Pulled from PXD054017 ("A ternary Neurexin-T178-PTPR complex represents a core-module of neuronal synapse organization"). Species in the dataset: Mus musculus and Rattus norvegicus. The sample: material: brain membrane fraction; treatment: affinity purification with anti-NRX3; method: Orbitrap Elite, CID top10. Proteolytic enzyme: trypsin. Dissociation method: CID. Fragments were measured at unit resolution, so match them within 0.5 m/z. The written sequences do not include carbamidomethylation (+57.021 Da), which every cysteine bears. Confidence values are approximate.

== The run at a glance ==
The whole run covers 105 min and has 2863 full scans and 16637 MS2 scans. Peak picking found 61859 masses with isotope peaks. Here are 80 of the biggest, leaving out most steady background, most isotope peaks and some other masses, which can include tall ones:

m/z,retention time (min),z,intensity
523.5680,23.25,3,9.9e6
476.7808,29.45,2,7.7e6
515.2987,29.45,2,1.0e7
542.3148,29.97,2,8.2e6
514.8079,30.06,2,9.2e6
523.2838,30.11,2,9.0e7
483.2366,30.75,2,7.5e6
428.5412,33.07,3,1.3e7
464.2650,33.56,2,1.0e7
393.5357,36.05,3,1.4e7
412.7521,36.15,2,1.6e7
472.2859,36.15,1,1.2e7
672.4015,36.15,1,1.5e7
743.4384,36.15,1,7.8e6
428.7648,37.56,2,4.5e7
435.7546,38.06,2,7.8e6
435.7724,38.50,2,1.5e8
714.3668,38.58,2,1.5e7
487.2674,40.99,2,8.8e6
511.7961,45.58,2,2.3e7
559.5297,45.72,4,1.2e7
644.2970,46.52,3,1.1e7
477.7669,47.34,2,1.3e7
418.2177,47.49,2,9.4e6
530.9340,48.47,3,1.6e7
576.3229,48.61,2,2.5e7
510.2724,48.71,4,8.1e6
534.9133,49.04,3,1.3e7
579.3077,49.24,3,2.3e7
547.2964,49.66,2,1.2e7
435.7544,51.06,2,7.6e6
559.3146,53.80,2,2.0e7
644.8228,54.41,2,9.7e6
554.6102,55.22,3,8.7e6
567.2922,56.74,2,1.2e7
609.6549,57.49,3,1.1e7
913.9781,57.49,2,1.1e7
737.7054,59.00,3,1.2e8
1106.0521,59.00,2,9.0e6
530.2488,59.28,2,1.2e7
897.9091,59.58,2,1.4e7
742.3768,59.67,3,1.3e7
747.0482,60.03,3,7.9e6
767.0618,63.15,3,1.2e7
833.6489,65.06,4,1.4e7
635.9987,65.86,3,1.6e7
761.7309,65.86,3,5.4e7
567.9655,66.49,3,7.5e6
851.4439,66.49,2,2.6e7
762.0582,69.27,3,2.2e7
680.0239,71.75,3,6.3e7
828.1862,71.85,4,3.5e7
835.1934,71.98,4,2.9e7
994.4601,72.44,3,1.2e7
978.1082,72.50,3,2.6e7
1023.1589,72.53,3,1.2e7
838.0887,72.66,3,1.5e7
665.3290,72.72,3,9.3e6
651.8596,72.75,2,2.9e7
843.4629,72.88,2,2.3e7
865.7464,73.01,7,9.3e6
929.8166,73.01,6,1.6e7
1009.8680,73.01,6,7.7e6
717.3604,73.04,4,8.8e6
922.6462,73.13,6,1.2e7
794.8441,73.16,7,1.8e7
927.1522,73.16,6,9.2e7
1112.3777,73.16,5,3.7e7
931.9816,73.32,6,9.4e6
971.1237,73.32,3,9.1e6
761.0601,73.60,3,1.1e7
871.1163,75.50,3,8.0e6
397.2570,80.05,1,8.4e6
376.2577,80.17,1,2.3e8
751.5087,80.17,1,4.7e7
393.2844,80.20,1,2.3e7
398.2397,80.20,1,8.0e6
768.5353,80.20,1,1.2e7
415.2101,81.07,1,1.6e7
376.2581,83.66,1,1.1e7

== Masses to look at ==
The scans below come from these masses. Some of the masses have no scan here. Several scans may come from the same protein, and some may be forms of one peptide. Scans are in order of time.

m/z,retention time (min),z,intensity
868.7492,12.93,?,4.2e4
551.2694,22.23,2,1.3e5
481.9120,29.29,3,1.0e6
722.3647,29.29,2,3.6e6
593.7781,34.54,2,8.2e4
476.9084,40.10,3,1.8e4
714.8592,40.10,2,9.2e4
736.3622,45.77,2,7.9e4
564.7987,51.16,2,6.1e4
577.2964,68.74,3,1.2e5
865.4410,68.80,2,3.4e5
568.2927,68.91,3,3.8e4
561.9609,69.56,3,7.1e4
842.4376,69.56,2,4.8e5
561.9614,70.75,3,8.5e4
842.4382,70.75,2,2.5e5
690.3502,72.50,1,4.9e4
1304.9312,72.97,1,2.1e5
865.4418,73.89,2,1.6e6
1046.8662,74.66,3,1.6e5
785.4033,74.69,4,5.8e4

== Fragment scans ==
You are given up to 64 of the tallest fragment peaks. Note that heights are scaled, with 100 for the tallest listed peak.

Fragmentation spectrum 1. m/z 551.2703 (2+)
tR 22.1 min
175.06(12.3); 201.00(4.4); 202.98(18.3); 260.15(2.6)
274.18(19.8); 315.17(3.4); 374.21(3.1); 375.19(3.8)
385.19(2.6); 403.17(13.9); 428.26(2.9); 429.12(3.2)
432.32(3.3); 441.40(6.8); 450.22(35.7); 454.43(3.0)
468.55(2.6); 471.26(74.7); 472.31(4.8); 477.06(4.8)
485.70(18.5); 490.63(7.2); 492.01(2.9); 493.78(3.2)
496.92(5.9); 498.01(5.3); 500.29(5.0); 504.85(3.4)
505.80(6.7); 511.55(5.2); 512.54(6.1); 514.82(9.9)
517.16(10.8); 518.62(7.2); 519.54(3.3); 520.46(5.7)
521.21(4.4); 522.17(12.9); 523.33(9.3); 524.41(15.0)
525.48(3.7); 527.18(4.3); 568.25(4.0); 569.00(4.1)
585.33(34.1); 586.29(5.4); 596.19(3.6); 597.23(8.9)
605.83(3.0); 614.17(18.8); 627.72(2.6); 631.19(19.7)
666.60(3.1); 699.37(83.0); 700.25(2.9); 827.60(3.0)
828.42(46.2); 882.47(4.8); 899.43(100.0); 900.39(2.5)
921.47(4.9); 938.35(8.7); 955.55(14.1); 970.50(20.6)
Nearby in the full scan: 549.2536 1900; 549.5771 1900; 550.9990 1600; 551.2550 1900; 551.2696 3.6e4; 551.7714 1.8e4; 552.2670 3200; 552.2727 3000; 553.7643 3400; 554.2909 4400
Assignment: MAAENNPNIK (0.99)
Source protein: Neurexin-3 (Nrxn3, Q6P9K9)
Fragment matches:
ion	m/z
a(2)	175.06
b(2)	202.98
y(2)	260.15
b(3)	274.18
y(3)	374.21
a(4)	375.19
b(4)-18	385.19
b(4)	403.17
y(8)^2	450.22
y(4)	471.26
y(4)+i	472.31
y(9)^2	485.70
b(5)	517.16
y(5)	585.33
y(5)+i	586.29
b(6)-17	614.17
b(6)	631.19
y(6)	699.37
y(7)	828.42
y(8)-17	882.47
y(8)	899.43
y(8)+i	900.39
b(9)-17	938.35
b(9)	955.55
y(9)	970.50

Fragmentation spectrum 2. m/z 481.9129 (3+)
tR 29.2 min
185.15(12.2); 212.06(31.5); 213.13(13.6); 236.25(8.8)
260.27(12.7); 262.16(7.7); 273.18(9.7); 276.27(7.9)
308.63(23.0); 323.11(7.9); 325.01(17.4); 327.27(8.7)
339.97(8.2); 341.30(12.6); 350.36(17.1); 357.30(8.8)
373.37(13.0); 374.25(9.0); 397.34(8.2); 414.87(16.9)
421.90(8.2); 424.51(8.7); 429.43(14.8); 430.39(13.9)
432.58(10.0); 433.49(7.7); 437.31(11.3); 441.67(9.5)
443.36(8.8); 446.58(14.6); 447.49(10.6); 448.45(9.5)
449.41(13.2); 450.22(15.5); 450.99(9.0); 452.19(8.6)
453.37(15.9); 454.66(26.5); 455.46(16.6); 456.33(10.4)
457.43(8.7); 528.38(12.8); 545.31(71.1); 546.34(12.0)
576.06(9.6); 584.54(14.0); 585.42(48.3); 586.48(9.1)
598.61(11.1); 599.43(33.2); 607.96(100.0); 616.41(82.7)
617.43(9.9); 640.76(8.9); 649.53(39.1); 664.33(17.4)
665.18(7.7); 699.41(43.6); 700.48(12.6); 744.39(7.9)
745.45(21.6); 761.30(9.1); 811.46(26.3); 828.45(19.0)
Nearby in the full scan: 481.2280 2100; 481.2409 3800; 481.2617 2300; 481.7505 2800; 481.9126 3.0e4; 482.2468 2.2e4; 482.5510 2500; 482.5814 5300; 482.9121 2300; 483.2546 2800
Compared with scan 1, the neutral mass is about 342.19 Da heavier. Shared peaks include scan 1's y(2), y(5), y(6), y(7) and y(8)^2. Shifted by that mass: scan 1's b(2) to 545.31 (b(5) here), b(4) to 745.45 (b(7) here).
Assignment: VLNM[Oxidation]AAENNPNIK (0.99)
Source protein: Neurexin-3 (Nrxn3, Q6P9K9)
Fragment matches:
ion	m/z
a(2)	185.15
y(2)	260.27
b(6)^2	308.63
b(3)	327.27
y(6)^2	350.36
b(7)^2	373.37
y(7)^2	414.87
y(8)^2	450.22
b(5)	545.31
b(5)+i	546.34
y(5)	585.42
y(5)+i	586.48
y(11)^2 or b(6)	616.41
b(12)^2	649.53
y(6)	699.41
y(6)+i	700.48
b(7)	745.45
y(7)	828.45

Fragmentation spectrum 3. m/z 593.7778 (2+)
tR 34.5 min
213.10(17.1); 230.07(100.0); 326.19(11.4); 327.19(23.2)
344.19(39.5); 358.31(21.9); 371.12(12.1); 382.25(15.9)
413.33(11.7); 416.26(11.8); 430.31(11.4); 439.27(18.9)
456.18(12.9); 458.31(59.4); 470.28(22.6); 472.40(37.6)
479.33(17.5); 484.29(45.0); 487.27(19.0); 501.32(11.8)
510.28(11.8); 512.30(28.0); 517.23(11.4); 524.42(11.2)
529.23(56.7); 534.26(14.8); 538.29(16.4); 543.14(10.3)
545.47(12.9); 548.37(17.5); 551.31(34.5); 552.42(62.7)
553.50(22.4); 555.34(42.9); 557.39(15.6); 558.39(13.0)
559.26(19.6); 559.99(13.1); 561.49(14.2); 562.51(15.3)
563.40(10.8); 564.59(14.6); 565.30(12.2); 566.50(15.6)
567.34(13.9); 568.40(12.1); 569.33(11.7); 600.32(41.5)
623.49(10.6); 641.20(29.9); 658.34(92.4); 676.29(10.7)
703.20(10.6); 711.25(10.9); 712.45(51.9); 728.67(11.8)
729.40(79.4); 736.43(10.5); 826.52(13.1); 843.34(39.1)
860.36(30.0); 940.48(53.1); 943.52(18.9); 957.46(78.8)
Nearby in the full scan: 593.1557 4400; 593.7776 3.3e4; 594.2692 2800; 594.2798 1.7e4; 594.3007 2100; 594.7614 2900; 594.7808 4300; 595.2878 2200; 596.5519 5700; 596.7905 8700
Assignment: VLNMAAENNPN (0.99)
Source protein: Neurexin-3 (Nrxn3, Q6P9K9)
Fragment matches:
ion	m/z
b(2) or y(2)-17	213.10
y(2)	230.07
y(3)-18	326.19
b(3)	327.19
y(3)	344.19
a(4)	430.31
b(4) or y(4)	458.31
a(5)	501.32
b(5)-17	512.30
b(5)	529.23
b(6)	600.32
y(6)	658.34
y(7) or b(7)	729.40
b(8)	843.34
y(8)	860.36
b(9)-17	940.48
b(9)	957.46

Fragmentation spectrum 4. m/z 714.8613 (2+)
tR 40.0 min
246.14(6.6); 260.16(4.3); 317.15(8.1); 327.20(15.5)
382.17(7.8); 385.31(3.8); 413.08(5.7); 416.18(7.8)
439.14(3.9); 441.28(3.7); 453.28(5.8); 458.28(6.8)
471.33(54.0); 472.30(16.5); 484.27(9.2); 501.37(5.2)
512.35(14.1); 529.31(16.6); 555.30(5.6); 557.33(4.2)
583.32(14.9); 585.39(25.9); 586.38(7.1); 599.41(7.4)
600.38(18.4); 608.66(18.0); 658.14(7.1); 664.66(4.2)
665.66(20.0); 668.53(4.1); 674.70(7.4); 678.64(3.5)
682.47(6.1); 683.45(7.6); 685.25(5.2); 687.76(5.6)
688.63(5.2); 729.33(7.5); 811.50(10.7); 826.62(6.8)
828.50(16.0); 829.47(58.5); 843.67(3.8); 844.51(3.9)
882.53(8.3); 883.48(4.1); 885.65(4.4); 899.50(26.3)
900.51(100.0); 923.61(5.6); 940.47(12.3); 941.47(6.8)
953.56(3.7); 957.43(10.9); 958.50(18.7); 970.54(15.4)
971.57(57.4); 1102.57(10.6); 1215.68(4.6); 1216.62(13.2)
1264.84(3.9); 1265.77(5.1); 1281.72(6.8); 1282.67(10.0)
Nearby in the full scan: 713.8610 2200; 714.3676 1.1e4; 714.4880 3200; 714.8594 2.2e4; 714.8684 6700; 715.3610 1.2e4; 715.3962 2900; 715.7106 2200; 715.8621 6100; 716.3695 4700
Relative to scan 2, the neutral mass is about 15.01 Da lighter. Shared peaks include that scan's b(3), y(2) and y(5).
Assignment: VLNMAAEN[Deamidated]NPNIK (0.65) or VLNMAAENN[Deamidated]PNIK (0.35)
These differ only in where the modification sits.
Source protein: Neurexin-3 (Nrxn3, Q6P9K9)
Fragment matches (best match):
ion	m/z
y(2)	260.16
b(3)	327.20
b(4)-17	441.28
y(4)-18	453.28
b(4)	458.28
y(4)	471.33
y(4)+i	472.30
a(5)	501.37
b(5)-17	512.35
b(5)	529.31
b(6)-17	583.32
y(5)	585.39
y(5)+i	586.38
b(6)	600.38
y(12)^2	665.66
y(6)-18	682.47
y(6)-17	683.45
b(7)	729.33
y(7)-18	811.50
y(7)	829.47
b(8)	844.51
y(8)-18	882.53
y(8)	900.51
b(9)-18	940.47
y(9)-18	953.56
b(9)	958.50
y(9)	971.57
y(10)	1102.57
y(11)	1216.62
b(12)-17	1265.77
b(12)	1282.67

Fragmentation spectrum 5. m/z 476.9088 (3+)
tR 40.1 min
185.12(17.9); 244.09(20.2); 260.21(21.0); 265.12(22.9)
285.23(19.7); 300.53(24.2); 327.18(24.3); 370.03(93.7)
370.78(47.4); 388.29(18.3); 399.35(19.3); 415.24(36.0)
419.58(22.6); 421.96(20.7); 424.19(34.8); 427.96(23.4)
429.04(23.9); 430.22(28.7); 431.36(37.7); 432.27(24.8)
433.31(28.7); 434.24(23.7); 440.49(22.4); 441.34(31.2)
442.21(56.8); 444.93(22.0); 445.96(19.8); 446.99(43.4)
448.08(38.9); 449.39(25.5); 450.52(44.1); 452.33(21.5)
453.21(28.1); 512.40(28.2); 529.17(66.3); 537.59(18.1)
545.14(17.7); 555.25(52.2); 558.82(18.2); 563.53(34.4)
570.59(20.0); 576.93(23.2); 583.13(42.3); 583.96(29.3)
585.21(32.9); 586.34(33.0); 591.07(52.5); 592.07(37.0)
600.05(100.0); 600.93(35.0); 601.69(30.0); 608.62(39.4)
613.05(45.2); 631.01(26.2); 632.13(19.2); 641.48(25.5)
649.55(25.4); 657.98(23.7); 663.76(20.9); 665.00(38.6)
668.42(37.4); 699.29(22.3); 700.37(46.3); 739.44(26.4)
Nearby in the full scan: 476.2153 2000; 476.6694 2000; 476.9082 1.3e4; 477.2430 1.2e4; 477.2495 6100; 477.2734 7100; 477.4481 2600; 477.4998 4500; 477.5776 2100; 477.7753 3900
Relative to scan 2, this peptide measures about 15.01 Da lighter. Recurring here: scan 2's b(3), y(2), y(7)^2 and y(8)^2.
Assignment: VLNMAAENN[Deamidated]PNIK (0.65) or VLNMAAENNPN[Deamidated]IK (0.25) or VLNMAAEN[Deamidated]NPNIK (0.05)
These differ only in where the modification sits.
Source protein: Neurexin-3 (Nrxn3, Q6P9K9)
Fragment matches (best match):
ion	m/z
a(2)	185.12
y(2)	260.21
b(6)^2	300.53
b(3)	327.18
y(7)^2	415.24
y(8)^2	450.52
y(4)-18	453.21
b(5)	529.17
b(11)^2	585.21
y(5)	586.34
y(11)^2	608.62
y(6)	700.37

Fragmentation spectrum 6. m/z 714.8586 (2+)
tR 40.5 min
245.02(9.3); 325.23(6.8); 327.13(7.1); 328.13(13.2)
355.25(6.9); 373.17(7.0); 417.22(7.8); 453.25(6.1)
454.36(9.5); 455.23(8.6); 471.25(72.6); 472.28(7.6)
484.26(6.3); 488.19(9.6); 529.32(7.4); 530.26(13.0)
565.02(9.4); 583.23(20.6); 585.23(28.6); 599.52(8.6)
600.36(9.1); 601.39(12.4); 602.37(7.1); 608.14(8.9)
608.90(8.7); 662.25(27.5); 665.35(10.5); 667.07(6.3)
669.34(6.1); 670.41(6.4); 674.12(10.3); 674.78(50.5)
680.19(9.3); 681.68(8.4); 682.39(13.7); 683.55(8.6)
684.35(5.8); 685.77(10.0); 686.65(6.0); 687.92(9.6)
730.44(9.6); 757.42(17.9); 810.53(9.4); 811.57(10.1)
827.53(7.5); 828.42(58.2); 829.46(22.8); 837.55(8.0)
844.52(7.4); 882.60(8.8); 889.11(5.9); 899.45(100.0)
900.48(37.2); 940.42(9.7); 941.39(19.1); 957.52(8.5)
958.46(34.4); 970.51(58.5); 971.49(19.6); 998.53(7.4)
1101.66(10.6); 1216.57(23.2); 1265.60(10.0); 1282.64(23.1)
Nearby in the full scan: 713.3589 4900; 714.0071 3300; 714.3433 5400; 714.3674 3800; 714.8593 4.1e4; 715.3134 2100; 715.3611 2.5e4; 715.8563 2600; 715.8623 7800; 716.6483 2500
Compared with scan 2, this peptide measures about 15.01 Da lighter. Shared peaks include that scan's y(5) and y(7). Moved by the same mass: that scan's b(5) to 530.26, b(7) to 730.44.
Assignment: VLN[Deamidated]MAAENNPNIK (0.98)
Source protein: Neurexin-3 (Nrxn3, Q6P9K9)
Fragment matches:
ion	m/z
b(3)	328.13
y(4)-18	453.25
y(4)-17	454.36
y(4)	471.25
y(4)+i	472.28
b(5)	530.26
b(6)-18	583.23
y(5)	585.23
b(6)	601.39
y(12)^2	665.35
y(6)-17	682.39
b(7)	730.44
y(7)	828.42
y(7)+i	829.46
b(8)	844.52
y(8)	899.45
y(8)+i	900.48
b(9)-18	940.42
b(9)-17	941.39
b(9)	958.46
y(9)	970.51
y(9)+i	971.49
y(10)	1101.66
y(11)	1216.57
b(12)-17	1265.60
b(12)	1282.64

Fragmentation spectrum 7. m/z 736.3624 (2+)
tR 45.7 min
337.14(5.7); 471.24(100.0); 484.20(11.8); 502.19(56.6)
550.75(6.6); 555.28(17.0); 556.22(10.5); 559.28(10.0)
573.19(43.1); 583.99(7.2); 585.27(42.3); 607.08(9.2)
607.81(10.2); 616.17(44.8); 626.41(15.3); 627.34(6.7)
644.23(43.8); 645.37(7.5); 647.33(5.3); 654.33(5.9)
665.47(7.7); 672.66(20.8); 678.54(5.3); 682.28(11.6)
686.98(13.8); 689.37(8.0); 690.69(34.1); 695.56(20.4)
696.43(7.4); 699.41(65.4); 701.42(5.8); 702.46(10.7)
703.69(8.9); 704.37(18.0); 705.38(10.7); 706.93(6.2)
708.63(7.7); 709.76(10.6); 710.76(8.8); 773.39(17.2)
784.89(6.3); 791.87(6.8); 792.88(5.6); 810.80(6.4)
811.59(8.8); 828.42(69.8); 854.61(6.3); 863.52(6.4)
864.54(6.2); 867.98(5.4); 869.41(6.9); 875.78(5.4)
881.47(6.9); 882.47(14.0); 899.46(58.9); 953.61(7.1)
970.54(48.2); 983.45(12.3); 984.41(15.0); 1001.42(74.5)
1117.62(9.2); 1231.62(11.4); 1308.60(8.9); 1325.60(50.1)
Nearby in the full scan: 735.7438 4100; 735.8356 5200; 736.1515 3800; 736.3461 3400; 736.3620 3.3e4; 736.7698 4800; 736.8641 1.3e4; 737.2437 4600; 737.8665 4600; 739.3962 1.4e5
Against scan 2, the neutral mass is about 27.99 Da heavier. Recurring here: that scan's y(5), y(6) and y(7). Shifted by that mass: that scan's b(5) to 573.19, b(7) to 773.39.
Assignment: [Formyl]-VLNM[Oxidation]AAENNPNIK (0.80)
Source protein: Neurexin-3 (Nrxn3, Q6P9K9), if the peptide is right
Fragment matches:
ion	m/z
b(3)-18	337.14
y(4)	471.24
b(4)-18	484.20
b(4)	502.19
b(5)-18	555.28
y(10)^2	559.28
b(5)	573.19
y(5)	585.27
y(11)^2	616.17
b(6)	644.23
b(6)+i	645.37
y(6)-17	682.28
y(6)	699.41
b(7)	773.39
y(7)	828.42
b(8)-18	869.41
y(8)-18	881.47
y(8)-17	882.47
y(8)	899.46
y(9)	970.54
b(9)-18	983.45
b(9)-17	984.41
b(9)	1001.42
y(10)	1117.62
y(11)	1231.62
b(12)-17	1308.60
b(12)	1325.60

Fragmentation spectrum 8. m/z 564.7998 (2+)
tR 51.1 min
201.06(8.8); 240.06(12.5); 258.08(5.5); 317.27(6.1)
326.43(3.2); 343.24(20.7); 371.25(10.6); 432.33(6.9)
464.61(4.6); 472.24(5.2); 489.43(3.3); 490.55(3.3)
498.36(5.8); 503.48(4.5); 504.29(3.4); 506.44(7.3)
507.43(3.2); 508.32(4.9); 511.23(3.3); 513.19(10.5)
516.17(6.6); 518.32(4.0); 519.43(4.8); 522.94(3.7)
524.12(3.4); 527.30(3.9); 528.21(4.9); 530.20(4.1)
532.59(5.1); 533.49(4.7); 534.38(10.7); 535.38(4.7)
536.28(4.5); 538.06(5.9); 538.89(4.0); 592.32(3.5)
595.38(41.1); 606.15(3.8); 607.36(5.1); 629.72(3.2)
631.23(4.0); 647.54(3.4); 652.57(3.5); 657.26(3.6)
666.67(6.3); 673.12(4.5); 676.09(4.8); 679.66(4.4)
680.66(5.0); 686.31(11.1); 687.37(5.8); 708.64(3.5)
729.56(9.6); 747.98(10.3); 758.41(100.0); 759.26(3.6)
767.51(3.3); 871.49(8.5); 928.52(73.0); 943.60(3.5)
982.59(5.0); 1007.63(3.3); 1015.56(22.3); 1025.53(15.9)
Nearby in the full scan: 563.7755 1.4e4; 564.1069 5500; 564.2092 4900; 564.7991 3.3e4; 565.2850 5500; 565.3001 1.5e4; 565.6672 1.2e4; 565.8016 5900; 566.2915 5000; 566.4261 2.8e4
Assignment: LSGLYYDGLK (0.99)
Source protein: Neurexin-3 (Nrxn3, Q6P9K9)
Fragment matches:
ion	m/z
b(2)	201.06
b(3)-18	240.06
b(3)	258.08
y(3)	317.27
a(4)	343.24
b(4)	371.25
y(4)	432.33
y(9)^2	508.32
b(5)	534.38
b(5)+i	535.38
y(5)	595.38
y(6)	758.41
y(6)+i	759.26
y(7)	871.49
y(8)	928.52
b(9)	982.59
y(9)	1015.56

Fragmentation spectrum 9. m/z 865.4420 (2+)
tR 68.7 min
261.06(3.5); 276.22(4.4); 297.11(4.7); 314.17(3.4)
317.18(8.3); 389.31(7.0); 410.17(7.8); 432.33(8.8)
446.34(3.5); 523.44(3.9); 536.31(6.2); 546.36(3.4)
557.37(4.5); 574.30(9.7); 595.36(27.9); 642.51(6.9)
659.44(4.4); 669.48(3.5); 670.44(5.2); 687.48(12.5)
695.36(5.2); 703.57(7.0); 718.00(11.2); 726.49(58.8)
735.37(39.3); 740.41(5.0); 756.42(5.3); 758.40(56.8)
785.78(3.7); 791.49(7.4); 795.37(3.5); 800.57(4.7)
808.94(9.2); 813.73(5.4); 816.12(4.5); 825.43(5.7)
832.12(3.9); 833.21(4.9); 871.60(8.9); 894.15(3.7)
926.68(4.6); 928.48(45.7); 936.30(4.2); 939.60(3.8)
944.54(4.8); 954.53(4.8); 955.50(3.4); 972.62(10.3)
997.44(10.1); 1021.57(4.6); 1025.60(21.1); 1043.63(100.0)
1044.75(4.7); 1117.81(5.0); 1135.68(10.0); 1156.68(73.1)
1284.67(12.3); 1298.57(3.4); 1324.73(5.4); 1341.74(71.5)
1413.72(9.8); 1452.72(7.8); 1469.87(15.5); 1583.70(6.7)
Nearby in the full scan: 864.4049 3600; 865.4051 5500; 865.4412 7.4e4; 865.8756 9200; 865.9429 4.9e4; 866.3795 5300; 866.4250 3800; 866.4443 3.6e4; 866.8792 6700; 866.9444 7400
Compared with scan 8, this peptide measures about 601.28 Da heavier. Shared peaks include scan 8's y(3), y(4), y(5), y(6), y(7) and y(8). Moved by the same mass, divided by the ion's charge: scan 8's b(4) to 972.62 (b(9) here), b(5) to 1135.68 (b(10) here), b(9) to 1583.70 (b(14) here), y(9)^2 to 808.94 (y(14)^2 here).
Assignment: LFQGQLS[Formyl]GLYYDGLK (0.90)
Source protein: Neurexin-3 (Nrxn3, Q6P9K9)
Fragment matches:
ion	m/z
y(3)	317.18
b(3)	389.31
y(4)	432.33
b(4)	446.34
a(5)	546.36
b(5)-17	557.37
b(5)	574.30
y(5)	595.36
a(6)	659.44
b(6)-18	669.48
b(6)-17	670.44
b(6)	687.48
y(13)-18^2	726.49
y(13)^2	735.37
y(6)-18	740.41
y(6)	758.40
y(14)^2	808.94
y(7)	871.60
y(8)	928.48
a(9)	944.54
b(9)-18	954.53
b(9)	972.62
y(9)-18	1025.60
y(9)	1043.63
y(9)+i	1044.75
b(10)	1135.68
y(10)	1156.68
y(11)	1284.67
b(11)	1298.57
y(12)-17	1324.73
y(12)	1341.74
b(12)	1413.72
y(13)	1469.87
b(14)	1583.70

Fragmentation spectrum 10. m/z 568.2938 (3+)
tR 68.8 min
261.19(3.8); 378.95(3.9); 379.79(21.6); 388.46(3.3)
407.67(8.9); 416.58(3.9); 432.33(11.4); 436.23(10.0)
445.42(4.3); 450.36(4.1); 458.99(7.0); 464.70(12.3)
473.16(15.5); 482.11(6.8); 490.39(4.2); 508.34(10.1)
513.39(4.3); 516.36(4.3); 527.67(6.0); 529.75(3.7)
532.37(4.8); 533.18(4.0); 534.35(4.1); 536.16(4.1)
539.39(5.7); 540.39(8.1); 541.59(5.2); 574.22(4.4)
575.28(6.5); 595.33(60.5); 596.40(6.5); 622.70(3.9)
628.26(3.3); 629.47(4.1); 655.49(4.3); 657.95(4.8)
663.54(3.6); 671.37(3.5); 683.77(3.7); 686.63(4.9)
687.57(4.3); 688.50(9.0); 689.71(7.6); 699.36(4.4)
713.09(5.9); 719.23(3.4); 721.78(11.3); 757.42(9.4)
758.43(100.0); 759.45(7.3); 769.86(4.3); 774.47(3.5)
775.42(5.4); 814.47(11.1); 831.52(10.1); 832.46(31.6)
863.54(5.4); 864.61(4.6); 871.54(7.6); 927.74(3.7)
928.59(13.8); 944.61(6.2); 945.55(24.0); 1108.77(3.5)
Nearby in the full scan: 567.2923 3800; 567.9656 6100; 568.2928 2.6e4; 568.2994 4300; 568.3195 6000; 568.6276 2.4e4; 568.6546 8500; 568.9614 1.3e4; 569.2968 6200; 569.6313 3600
Compared with scan 9, this peptide measures about 27.01 Da lighter. Shared peaks include scan 9's y(4), y(5), y(6), y(7) and y(8). Shifted by that mass, divided by the ion's charge: scan 9's b(9) to 945.55, y(13)^2 to 721.78.
Assignment: LFQGQ[Deamidated]LSGLYYDGLK (0.80) or LFQ[Deamidated]GQLSGLYYDGLK (0.15)
These differ only in where the modification sits.
Source protein: Neurexin-3 (Nrxn3, Q6P9K9)
Fragment matches (best match):
ion	m/z
b(2)	261.19
b(8)-18^2	407.67
y(4)	432.33
y(7)^2	436.23
b(9)^2	473.16
y(9)^2	508.34
b(5)	575.28
y(5)	595.33
y(5)+i	596.40
y(11)^2	629.47
y(12)^2	657.95
b(6)-17	671.37
b(6)	688.50
y(13)^2	721.78
b(7)-18	757.42
y(6)	758.43
y(6)+i	759.45
b(7)	775.42
b(8)-18	814.47
b(8)	832.46
y(7)	871.54
y(8)	928.59
b(9)	945.55

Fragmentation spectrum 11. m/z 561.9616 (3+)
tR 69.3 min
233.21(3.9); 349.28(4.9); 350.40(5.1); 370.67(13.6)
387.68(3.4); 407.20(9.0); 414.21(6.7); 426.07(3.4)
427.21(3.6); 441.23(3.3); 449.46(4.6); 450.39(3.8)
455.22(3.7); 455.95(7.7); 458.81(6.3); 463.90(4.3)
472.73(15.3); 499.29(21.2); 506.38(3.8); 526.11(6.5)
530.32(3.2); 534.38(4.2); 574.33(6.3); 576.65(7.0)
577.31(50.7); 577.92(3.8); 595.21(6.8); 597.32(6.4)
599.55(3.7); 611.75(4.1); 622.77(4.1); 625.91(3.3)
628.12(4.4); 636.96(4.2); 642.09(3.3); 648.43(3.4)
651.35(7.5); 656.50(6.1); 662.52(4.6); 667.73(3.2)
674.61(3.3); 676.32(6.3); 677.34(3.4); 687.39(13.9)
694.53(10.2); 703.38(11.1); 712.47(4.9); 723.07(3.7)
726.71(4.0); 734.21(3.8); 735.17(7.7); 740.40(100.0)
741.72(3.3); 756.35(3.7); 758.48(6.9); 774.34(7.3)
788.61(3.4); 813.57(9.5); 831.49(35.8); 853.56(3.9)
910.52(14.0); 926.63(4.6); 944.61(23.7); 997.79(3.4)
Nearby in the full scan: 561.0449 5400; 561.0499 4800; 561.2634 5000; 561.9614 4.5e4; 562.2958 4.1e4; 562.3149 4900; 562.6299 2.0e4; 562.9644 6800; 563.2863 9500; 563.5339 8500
Against scan 9, the neutral mass is about 46.01 Da lighter. The peaks in common include scan 9's b(5) and b(6). Shifted by that mass, divided by the ion's charge: scan 9's y(13)^2 to 712.47.
Assignment: LFQGQLSGLYYD[Dehydrated]GLK (0.85)
Source protein: Neurexin-3 (Nrxn3, Q6P9K9)
Fragment matches:
ion	m/z
a(2)	233.21
y(6)^2	370.67
b(8)-18^2	407.20
y(4)	414.21
y(7)^2	427.21
y(8)^2	455.95
b(9)^2	472.73
y(9)^2	499.29
b(5)	574.33
y(5)	577.31
y(12)^2	648.43
b(6)	687.39
y(13)-18^2	703.38
y(13)^2	712.47
y(6)	740.40
b(8)	831.49
y(7)	853.56
y(8)	910.52
b(9)	944.61

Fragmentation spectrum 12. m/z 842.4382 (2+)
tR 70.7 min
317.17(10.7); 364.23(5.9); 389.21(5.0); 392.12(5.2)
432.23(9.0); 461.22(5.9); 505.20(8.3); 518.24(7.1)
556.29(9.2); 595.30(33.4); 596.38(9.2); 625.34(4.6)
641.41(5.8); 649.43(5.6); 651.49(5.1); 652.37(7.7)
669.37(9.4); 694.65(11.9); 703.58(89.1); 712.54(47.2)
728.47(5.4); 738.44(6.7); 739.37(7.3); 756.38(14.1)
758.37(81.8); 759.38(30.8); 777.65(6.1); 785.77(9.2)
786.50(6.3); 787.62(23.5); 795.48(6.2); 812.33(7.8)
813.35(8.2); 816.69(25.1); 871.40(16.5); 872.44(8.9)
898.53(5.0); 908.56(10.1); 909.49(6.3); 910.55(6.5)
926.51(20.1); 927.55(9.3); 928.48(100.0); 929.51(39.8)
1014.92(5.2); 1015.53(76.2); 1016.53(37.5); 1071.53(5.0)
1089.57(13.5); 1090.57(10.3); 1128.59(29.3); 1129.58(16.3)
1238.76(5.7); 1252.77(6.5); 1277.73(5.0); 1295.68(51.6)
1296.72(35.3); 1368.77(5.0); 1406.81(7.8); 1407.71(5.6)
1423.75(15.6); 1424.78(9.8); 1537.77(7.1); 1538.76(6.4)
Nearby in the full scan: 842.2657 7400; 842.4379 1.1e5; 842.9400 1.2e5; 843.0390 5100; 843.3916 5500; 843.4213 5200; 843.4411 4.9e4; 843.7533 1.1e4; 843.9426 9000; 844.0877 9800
Assignment: no confident match

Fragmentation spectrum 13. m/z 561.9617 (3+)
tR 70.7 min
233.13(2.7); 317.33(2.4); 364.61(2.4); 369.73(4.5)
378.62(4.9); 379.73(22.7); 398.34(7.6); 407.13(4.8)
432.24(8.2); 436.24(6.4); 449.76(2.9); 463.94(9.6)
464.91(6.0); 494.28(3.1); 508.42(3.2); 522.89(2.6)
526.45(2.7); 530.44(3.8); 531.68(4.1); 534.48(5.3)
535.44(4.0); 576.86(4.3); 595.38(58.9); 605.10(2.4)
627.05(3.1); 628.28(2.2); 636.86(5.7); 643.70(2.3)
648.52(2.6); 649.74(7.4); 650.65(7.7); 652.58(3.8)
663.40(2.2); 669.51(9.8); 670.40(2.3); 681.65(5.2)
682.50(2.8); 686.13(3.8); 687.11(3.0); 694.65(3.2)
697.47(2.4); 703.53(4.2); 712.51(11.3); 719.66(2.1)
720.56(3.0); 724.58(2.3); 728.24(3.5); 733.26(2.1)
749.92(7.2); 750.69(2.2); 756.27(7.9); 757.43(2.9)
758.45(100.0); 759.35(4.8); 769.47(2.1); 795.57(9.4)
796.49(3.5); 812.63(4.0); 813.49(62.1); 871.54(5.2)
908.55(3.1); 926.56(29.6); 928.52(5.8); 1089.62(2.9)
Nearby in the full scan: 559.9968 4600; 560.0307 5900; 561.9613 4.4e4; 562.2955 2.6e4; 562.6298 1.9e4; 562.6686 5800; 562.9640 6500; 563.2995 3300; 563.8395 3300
Relative to scan 9, this peptide measures about 46.01 Da lighter. The peaks in common include scan 9's y(3), y(4), y(5), y(6), y(7) and y(8). Shifted by that mass, divided by the ion's charge: that scan's b(9) to 926.56, b(10) to 1089.62, y(13)^2 to 712.51.
Assignment: LFQGQLS[Dehydrated]GLYYDGLK (0.80)
Source protein: Neurexin-3 (Nrxn3, Q6P9K9), if the peptide is right
Fragment matches:
ion	m/z
y(3)	317.33
y(6)^2	379.73
y(4)	432.24
y(7)^2	436.24
b(9)^2	463.94
y(5)	595.38
y(12)^2	648.52
b(6)-18	669.51
y(13)^2	712.51
y(6)	758.45
y(6)+i	759.35
b(14)^2	769.47
b(8)	813.49
y(7)	871.54
b(9)-18	908.55
b(9)	926.56
y(8)	928.52
b(10)	1089.62

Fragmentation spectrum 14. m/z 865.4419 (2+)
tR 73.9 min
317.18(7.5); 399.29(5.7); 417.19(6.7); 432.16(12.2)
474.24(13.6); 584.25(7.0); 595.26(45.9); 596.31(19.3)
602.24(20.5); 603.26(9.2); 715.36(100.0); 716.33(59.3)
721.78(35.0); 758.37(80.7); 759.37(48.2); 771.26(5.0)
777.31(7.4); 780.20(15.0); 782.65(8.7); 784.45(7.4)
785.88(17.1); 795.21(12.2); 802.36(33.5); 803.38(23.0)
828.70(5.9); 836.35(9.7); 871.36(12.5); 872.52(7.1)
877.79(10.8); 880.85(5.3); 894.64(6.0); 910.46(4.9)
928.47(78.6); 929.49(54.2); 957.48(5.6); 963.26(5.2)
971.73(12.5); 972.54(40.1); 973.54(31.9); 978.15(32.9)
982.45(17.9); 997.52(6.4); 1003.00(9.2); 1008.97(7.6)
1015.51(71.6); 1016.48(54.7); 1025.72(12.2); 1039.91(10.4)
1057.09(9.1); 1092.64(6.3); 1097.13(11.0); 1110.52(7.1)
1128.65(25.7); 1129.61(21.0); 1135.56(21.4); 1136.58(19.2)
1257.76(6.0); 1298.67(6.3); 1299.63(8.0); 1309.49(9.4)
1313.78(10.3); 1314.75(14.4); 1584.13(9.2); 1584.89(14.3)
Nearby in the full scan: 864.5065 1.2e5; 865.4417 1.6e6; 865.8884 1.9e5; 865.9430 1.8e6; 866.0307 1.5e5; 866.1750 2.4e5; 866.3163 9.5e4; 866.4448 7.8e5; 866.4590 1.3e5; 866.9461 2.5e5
The same precursor as scan 9, but 5 min later. A modification may sit on another residue here, which would move the fragments between the two sites. Shared peaks include that scan's b(10), b(11), y(3), y(4), y(5), y(6), y(7) and y(8).
Assignment: [Formyl]-LFQGQLSGLYYDGLK (0.90)
Source protein: Neurexin-3 (Nrxn3, Q6P9K9)
Fragment matches:
ion	m/z
y(3)	317.18
b(3)-18	399.29
b(3)	417.19
y(4)	432.16
b(4)	474.24
b(5)-18	584.25
y(5)	595.26
y(5)+i	596.31
b(5)	602.24
b(5)+i	603.26
b(6)	715.36
b(6)+i	716.33
y(13)^2	721.78
y(6)	758.37
y(6)+i	759.37
b(7)-18	784.45
y(14)-18^2	785.88
y(14)^2	795.21
b(7)	802.36
y(7)	871.36
y(7)+i	872.52
y(8)-18	910.46
y(8)	928.47
y(8)+i	929.49
b(9)	972.54
b(9)+i	973.54
y(9)-18	997.52
y(9)	1015.51
y(9)+i	1016.48
y(10)-18	1110.52
y(10)	1128.65
y(10)+i	1129.61
b(10)	1135.56
b(10)+i	1136.58
b(11)	1298.67
y(12)	1313.78

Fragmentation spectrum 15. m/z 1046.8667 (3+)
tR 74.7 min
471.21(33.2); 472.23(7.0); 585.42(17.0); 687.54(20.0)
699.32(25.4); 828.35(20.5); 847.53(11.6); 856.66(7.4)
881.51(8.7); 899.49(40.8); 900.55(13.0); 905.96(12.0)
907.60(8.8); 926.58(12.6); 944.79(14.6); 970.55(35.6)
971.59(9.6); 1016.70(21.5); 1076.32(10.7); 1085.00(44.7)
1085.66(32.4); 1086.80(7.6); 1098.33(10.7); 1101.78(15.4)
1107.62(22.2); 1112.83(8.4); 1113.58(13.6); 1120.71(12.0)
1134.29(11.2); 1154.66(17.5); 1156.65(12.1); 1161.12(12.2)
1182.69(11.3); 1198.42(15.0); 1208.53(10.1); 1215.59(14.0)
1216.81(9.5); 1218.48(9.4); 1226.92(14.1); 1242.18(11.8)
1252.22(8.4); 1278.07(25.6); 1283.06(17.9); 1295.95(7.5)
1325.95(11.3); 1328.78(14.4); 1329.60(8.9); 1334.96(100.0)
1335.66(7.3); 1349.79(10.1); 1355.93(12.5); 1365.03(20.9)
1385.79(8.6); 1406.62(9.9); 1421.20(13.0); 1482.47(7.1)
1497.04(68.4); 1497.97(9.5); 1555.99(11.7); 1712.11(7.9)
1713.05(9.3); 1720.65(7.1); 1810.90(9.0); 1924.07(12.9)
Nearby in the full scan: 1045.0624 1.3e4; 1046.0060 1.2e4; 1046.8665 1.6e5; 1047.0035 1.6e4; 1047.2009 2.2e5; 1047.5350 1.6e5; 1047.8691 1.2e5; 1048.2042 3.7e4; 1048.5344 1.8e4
Relative to scan 1, this peptide measures about 2037.05 Da heavier. The peaks in common include scan 1's y(4), y(5), y(6), y(7), y(8) and y(9).
Assignment: LFQGQLSGLYYDGLK[Formyl]VLNMAAENNPNIK (0.90)
Source protein: Neurexin-3 (Nrxn3, Q6P9K9)
Fragment matches:
ion	m/z
y(4)	471.21
y(4)+i	472.23
y(5)	585.42
b(6)	687.54
y(6)	699.32
y(7)	828.35
b(15)-18^2	847.53
b(15)^2	856.66
y(8)-18	881.51
y(8)	899.49
y(8)+i	900.55
b(16)^2	905.96
y(9)	970.55
y(9)+i	971.59
y(18)^2	1016.70
b(19)-18^2	1076.32
b(19)^2	1085.00
y(19)^2	1098.33
y(10)	1101.78
b(10)	1107.62
b(20)^2	1120.71
y(20)^2	1154.66
y(11)	1215.59
y(22)^2	1226.92
b(23)^2	1278.07
y(23)^2	1283.06
b(24)-18^2	1325.95
y(12)	1328.78
y(12)+i	1329.60
b(24)^2	1334.96
b(12)	1385.79
b(27)^2	1497.04
b(14)	1555.99
b(15)	1712.11
b(15)+i	1713.05
b(16)	1810.90
b(17)	1924.07

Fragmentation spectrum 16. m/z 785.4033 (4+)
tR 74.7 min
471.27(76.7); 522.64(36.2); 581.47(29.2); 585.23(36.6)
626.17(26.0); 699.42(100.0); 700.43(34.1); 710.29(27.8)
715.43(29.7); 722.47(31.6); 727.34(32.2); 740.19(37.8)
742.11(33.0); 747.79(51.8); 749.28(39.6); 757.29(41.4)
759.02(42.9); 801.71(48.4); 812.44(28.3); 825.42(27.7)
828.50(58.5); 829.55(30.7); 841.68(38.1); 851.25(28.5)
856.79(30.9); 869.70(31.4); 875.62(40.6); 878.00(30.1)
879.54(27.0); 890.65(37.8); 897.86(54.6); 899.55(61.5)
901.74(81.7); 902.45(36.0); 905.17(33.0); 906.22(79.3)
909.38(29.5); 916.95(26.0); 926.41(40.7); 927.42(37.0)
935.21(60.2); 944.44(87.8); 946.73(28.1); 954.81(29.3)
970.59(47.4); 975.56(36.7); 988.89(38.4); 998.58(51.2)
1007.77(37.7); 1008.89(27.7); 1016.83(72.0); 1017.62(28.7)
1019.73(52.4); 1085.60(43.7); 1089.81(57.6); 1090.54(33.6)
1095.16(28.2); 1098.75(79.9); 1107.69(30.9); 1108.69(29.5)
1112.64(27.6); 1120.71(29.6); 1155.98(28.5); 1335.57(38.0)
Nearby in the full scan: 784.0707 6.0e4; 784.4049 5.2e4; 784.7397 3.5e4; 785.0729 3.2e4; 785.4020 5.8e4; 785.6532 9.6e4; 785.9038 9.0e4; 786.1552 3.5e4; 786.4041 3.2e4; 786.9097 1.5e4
Assignment: LFQGQLSGLYYDGLK[Formyl]VLNMAAENNPNIK (0.35)
Source protein: Neurexin-3 (Nrxn3, Q6P9K9), if the peptide is right
Fragment matches:
ion	m/z
y(4)	471.27
y(6)	699.42
y(6)+i	700.43
y(7)	828.50
y(7)+i	829.55
b(15)^2	856.79
y(8)	899.55
b(16)^2	906.22
y(17)^2	935.21
y(9)	970.59
y(18)^2	1016.83
b(18)^2	1019.73
b(10)	1107.69
b(20)^2	1120.71
b(21)^2	1155.98

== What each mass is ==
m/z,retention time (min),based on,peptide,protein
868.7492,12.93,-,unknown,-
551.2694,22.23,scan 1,MAAENNPNIK,Nrxn3
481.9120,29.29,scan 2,VLNM[Oxidation]AAENNPNIK,Nrxn3
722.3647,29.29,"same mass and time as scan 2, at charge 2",VLNM[Oxidation]AAENNPNIK,Nrxn3
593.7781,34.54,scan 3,VLNMAAENNPN,Nrxn3
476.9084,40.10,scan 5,VLNMAAENN[Deamidated]PNIK (site uncertain),Nrxn3
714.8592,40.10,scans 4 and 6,VLN[Deamidated]MAAENNPNIK,Nrxn3
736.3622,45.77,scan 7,[Formyl]-VLNM[Oxidation]AAENNPNIK (uncertain),"Nrxn3, if the peptide is right"
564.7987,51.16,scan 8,LSGLYYDGLK,Nrxn3
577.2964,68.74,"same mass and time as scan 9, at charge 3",LFQGQLS[Formyl]GLYYDGLK,Nrxn3
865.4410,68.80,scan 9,LFQGQLS[Formyl]GLYYDGLK,Nrxn3
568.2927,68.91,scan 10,LFQGQ[Deamidated]LSGLYYDGLK (site uncertain),Nrxn3
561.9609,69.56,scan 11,LFQGQLSGLYYD[Dehydrated]GLK,Nrxn3
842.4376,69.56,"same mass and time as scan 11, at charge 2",LFQGQLSGLYYD[Dehydrated]GLK,Nrxn3
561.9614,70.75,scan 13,LFQGQLS[Dehydrated]GLYYDGLK (uncertain),"Nrxn3, if the peptide is right"
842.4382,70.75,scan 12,unknown,-
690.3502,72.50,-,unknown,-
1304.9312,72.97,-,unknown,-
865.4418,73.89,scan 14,[Formyl]-LFQGQLSGLYYDGLK,Nrxn3
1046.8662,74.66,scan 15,LFQGQLSGLYYDGLK[Formyl]VLNMAAENNPNIK,Nrxn3
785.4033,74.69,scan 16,LFQGQLSGLYYDGLK[Formyl]VLNMAAENNPNIK (only a guess),"Nrxn3, if the peptide is right"

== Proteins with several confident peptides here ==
- Scans 1, 2, 3, 4, 5, 6, 8, 9, 10, 11, 14 and 15: 6 peptides of Neurexin-3 (Nrxn3, Q6P9K9). These scans cover residues 1258-1285 of its 1571 residues. Scans 7, 13 and 16 may belong here too.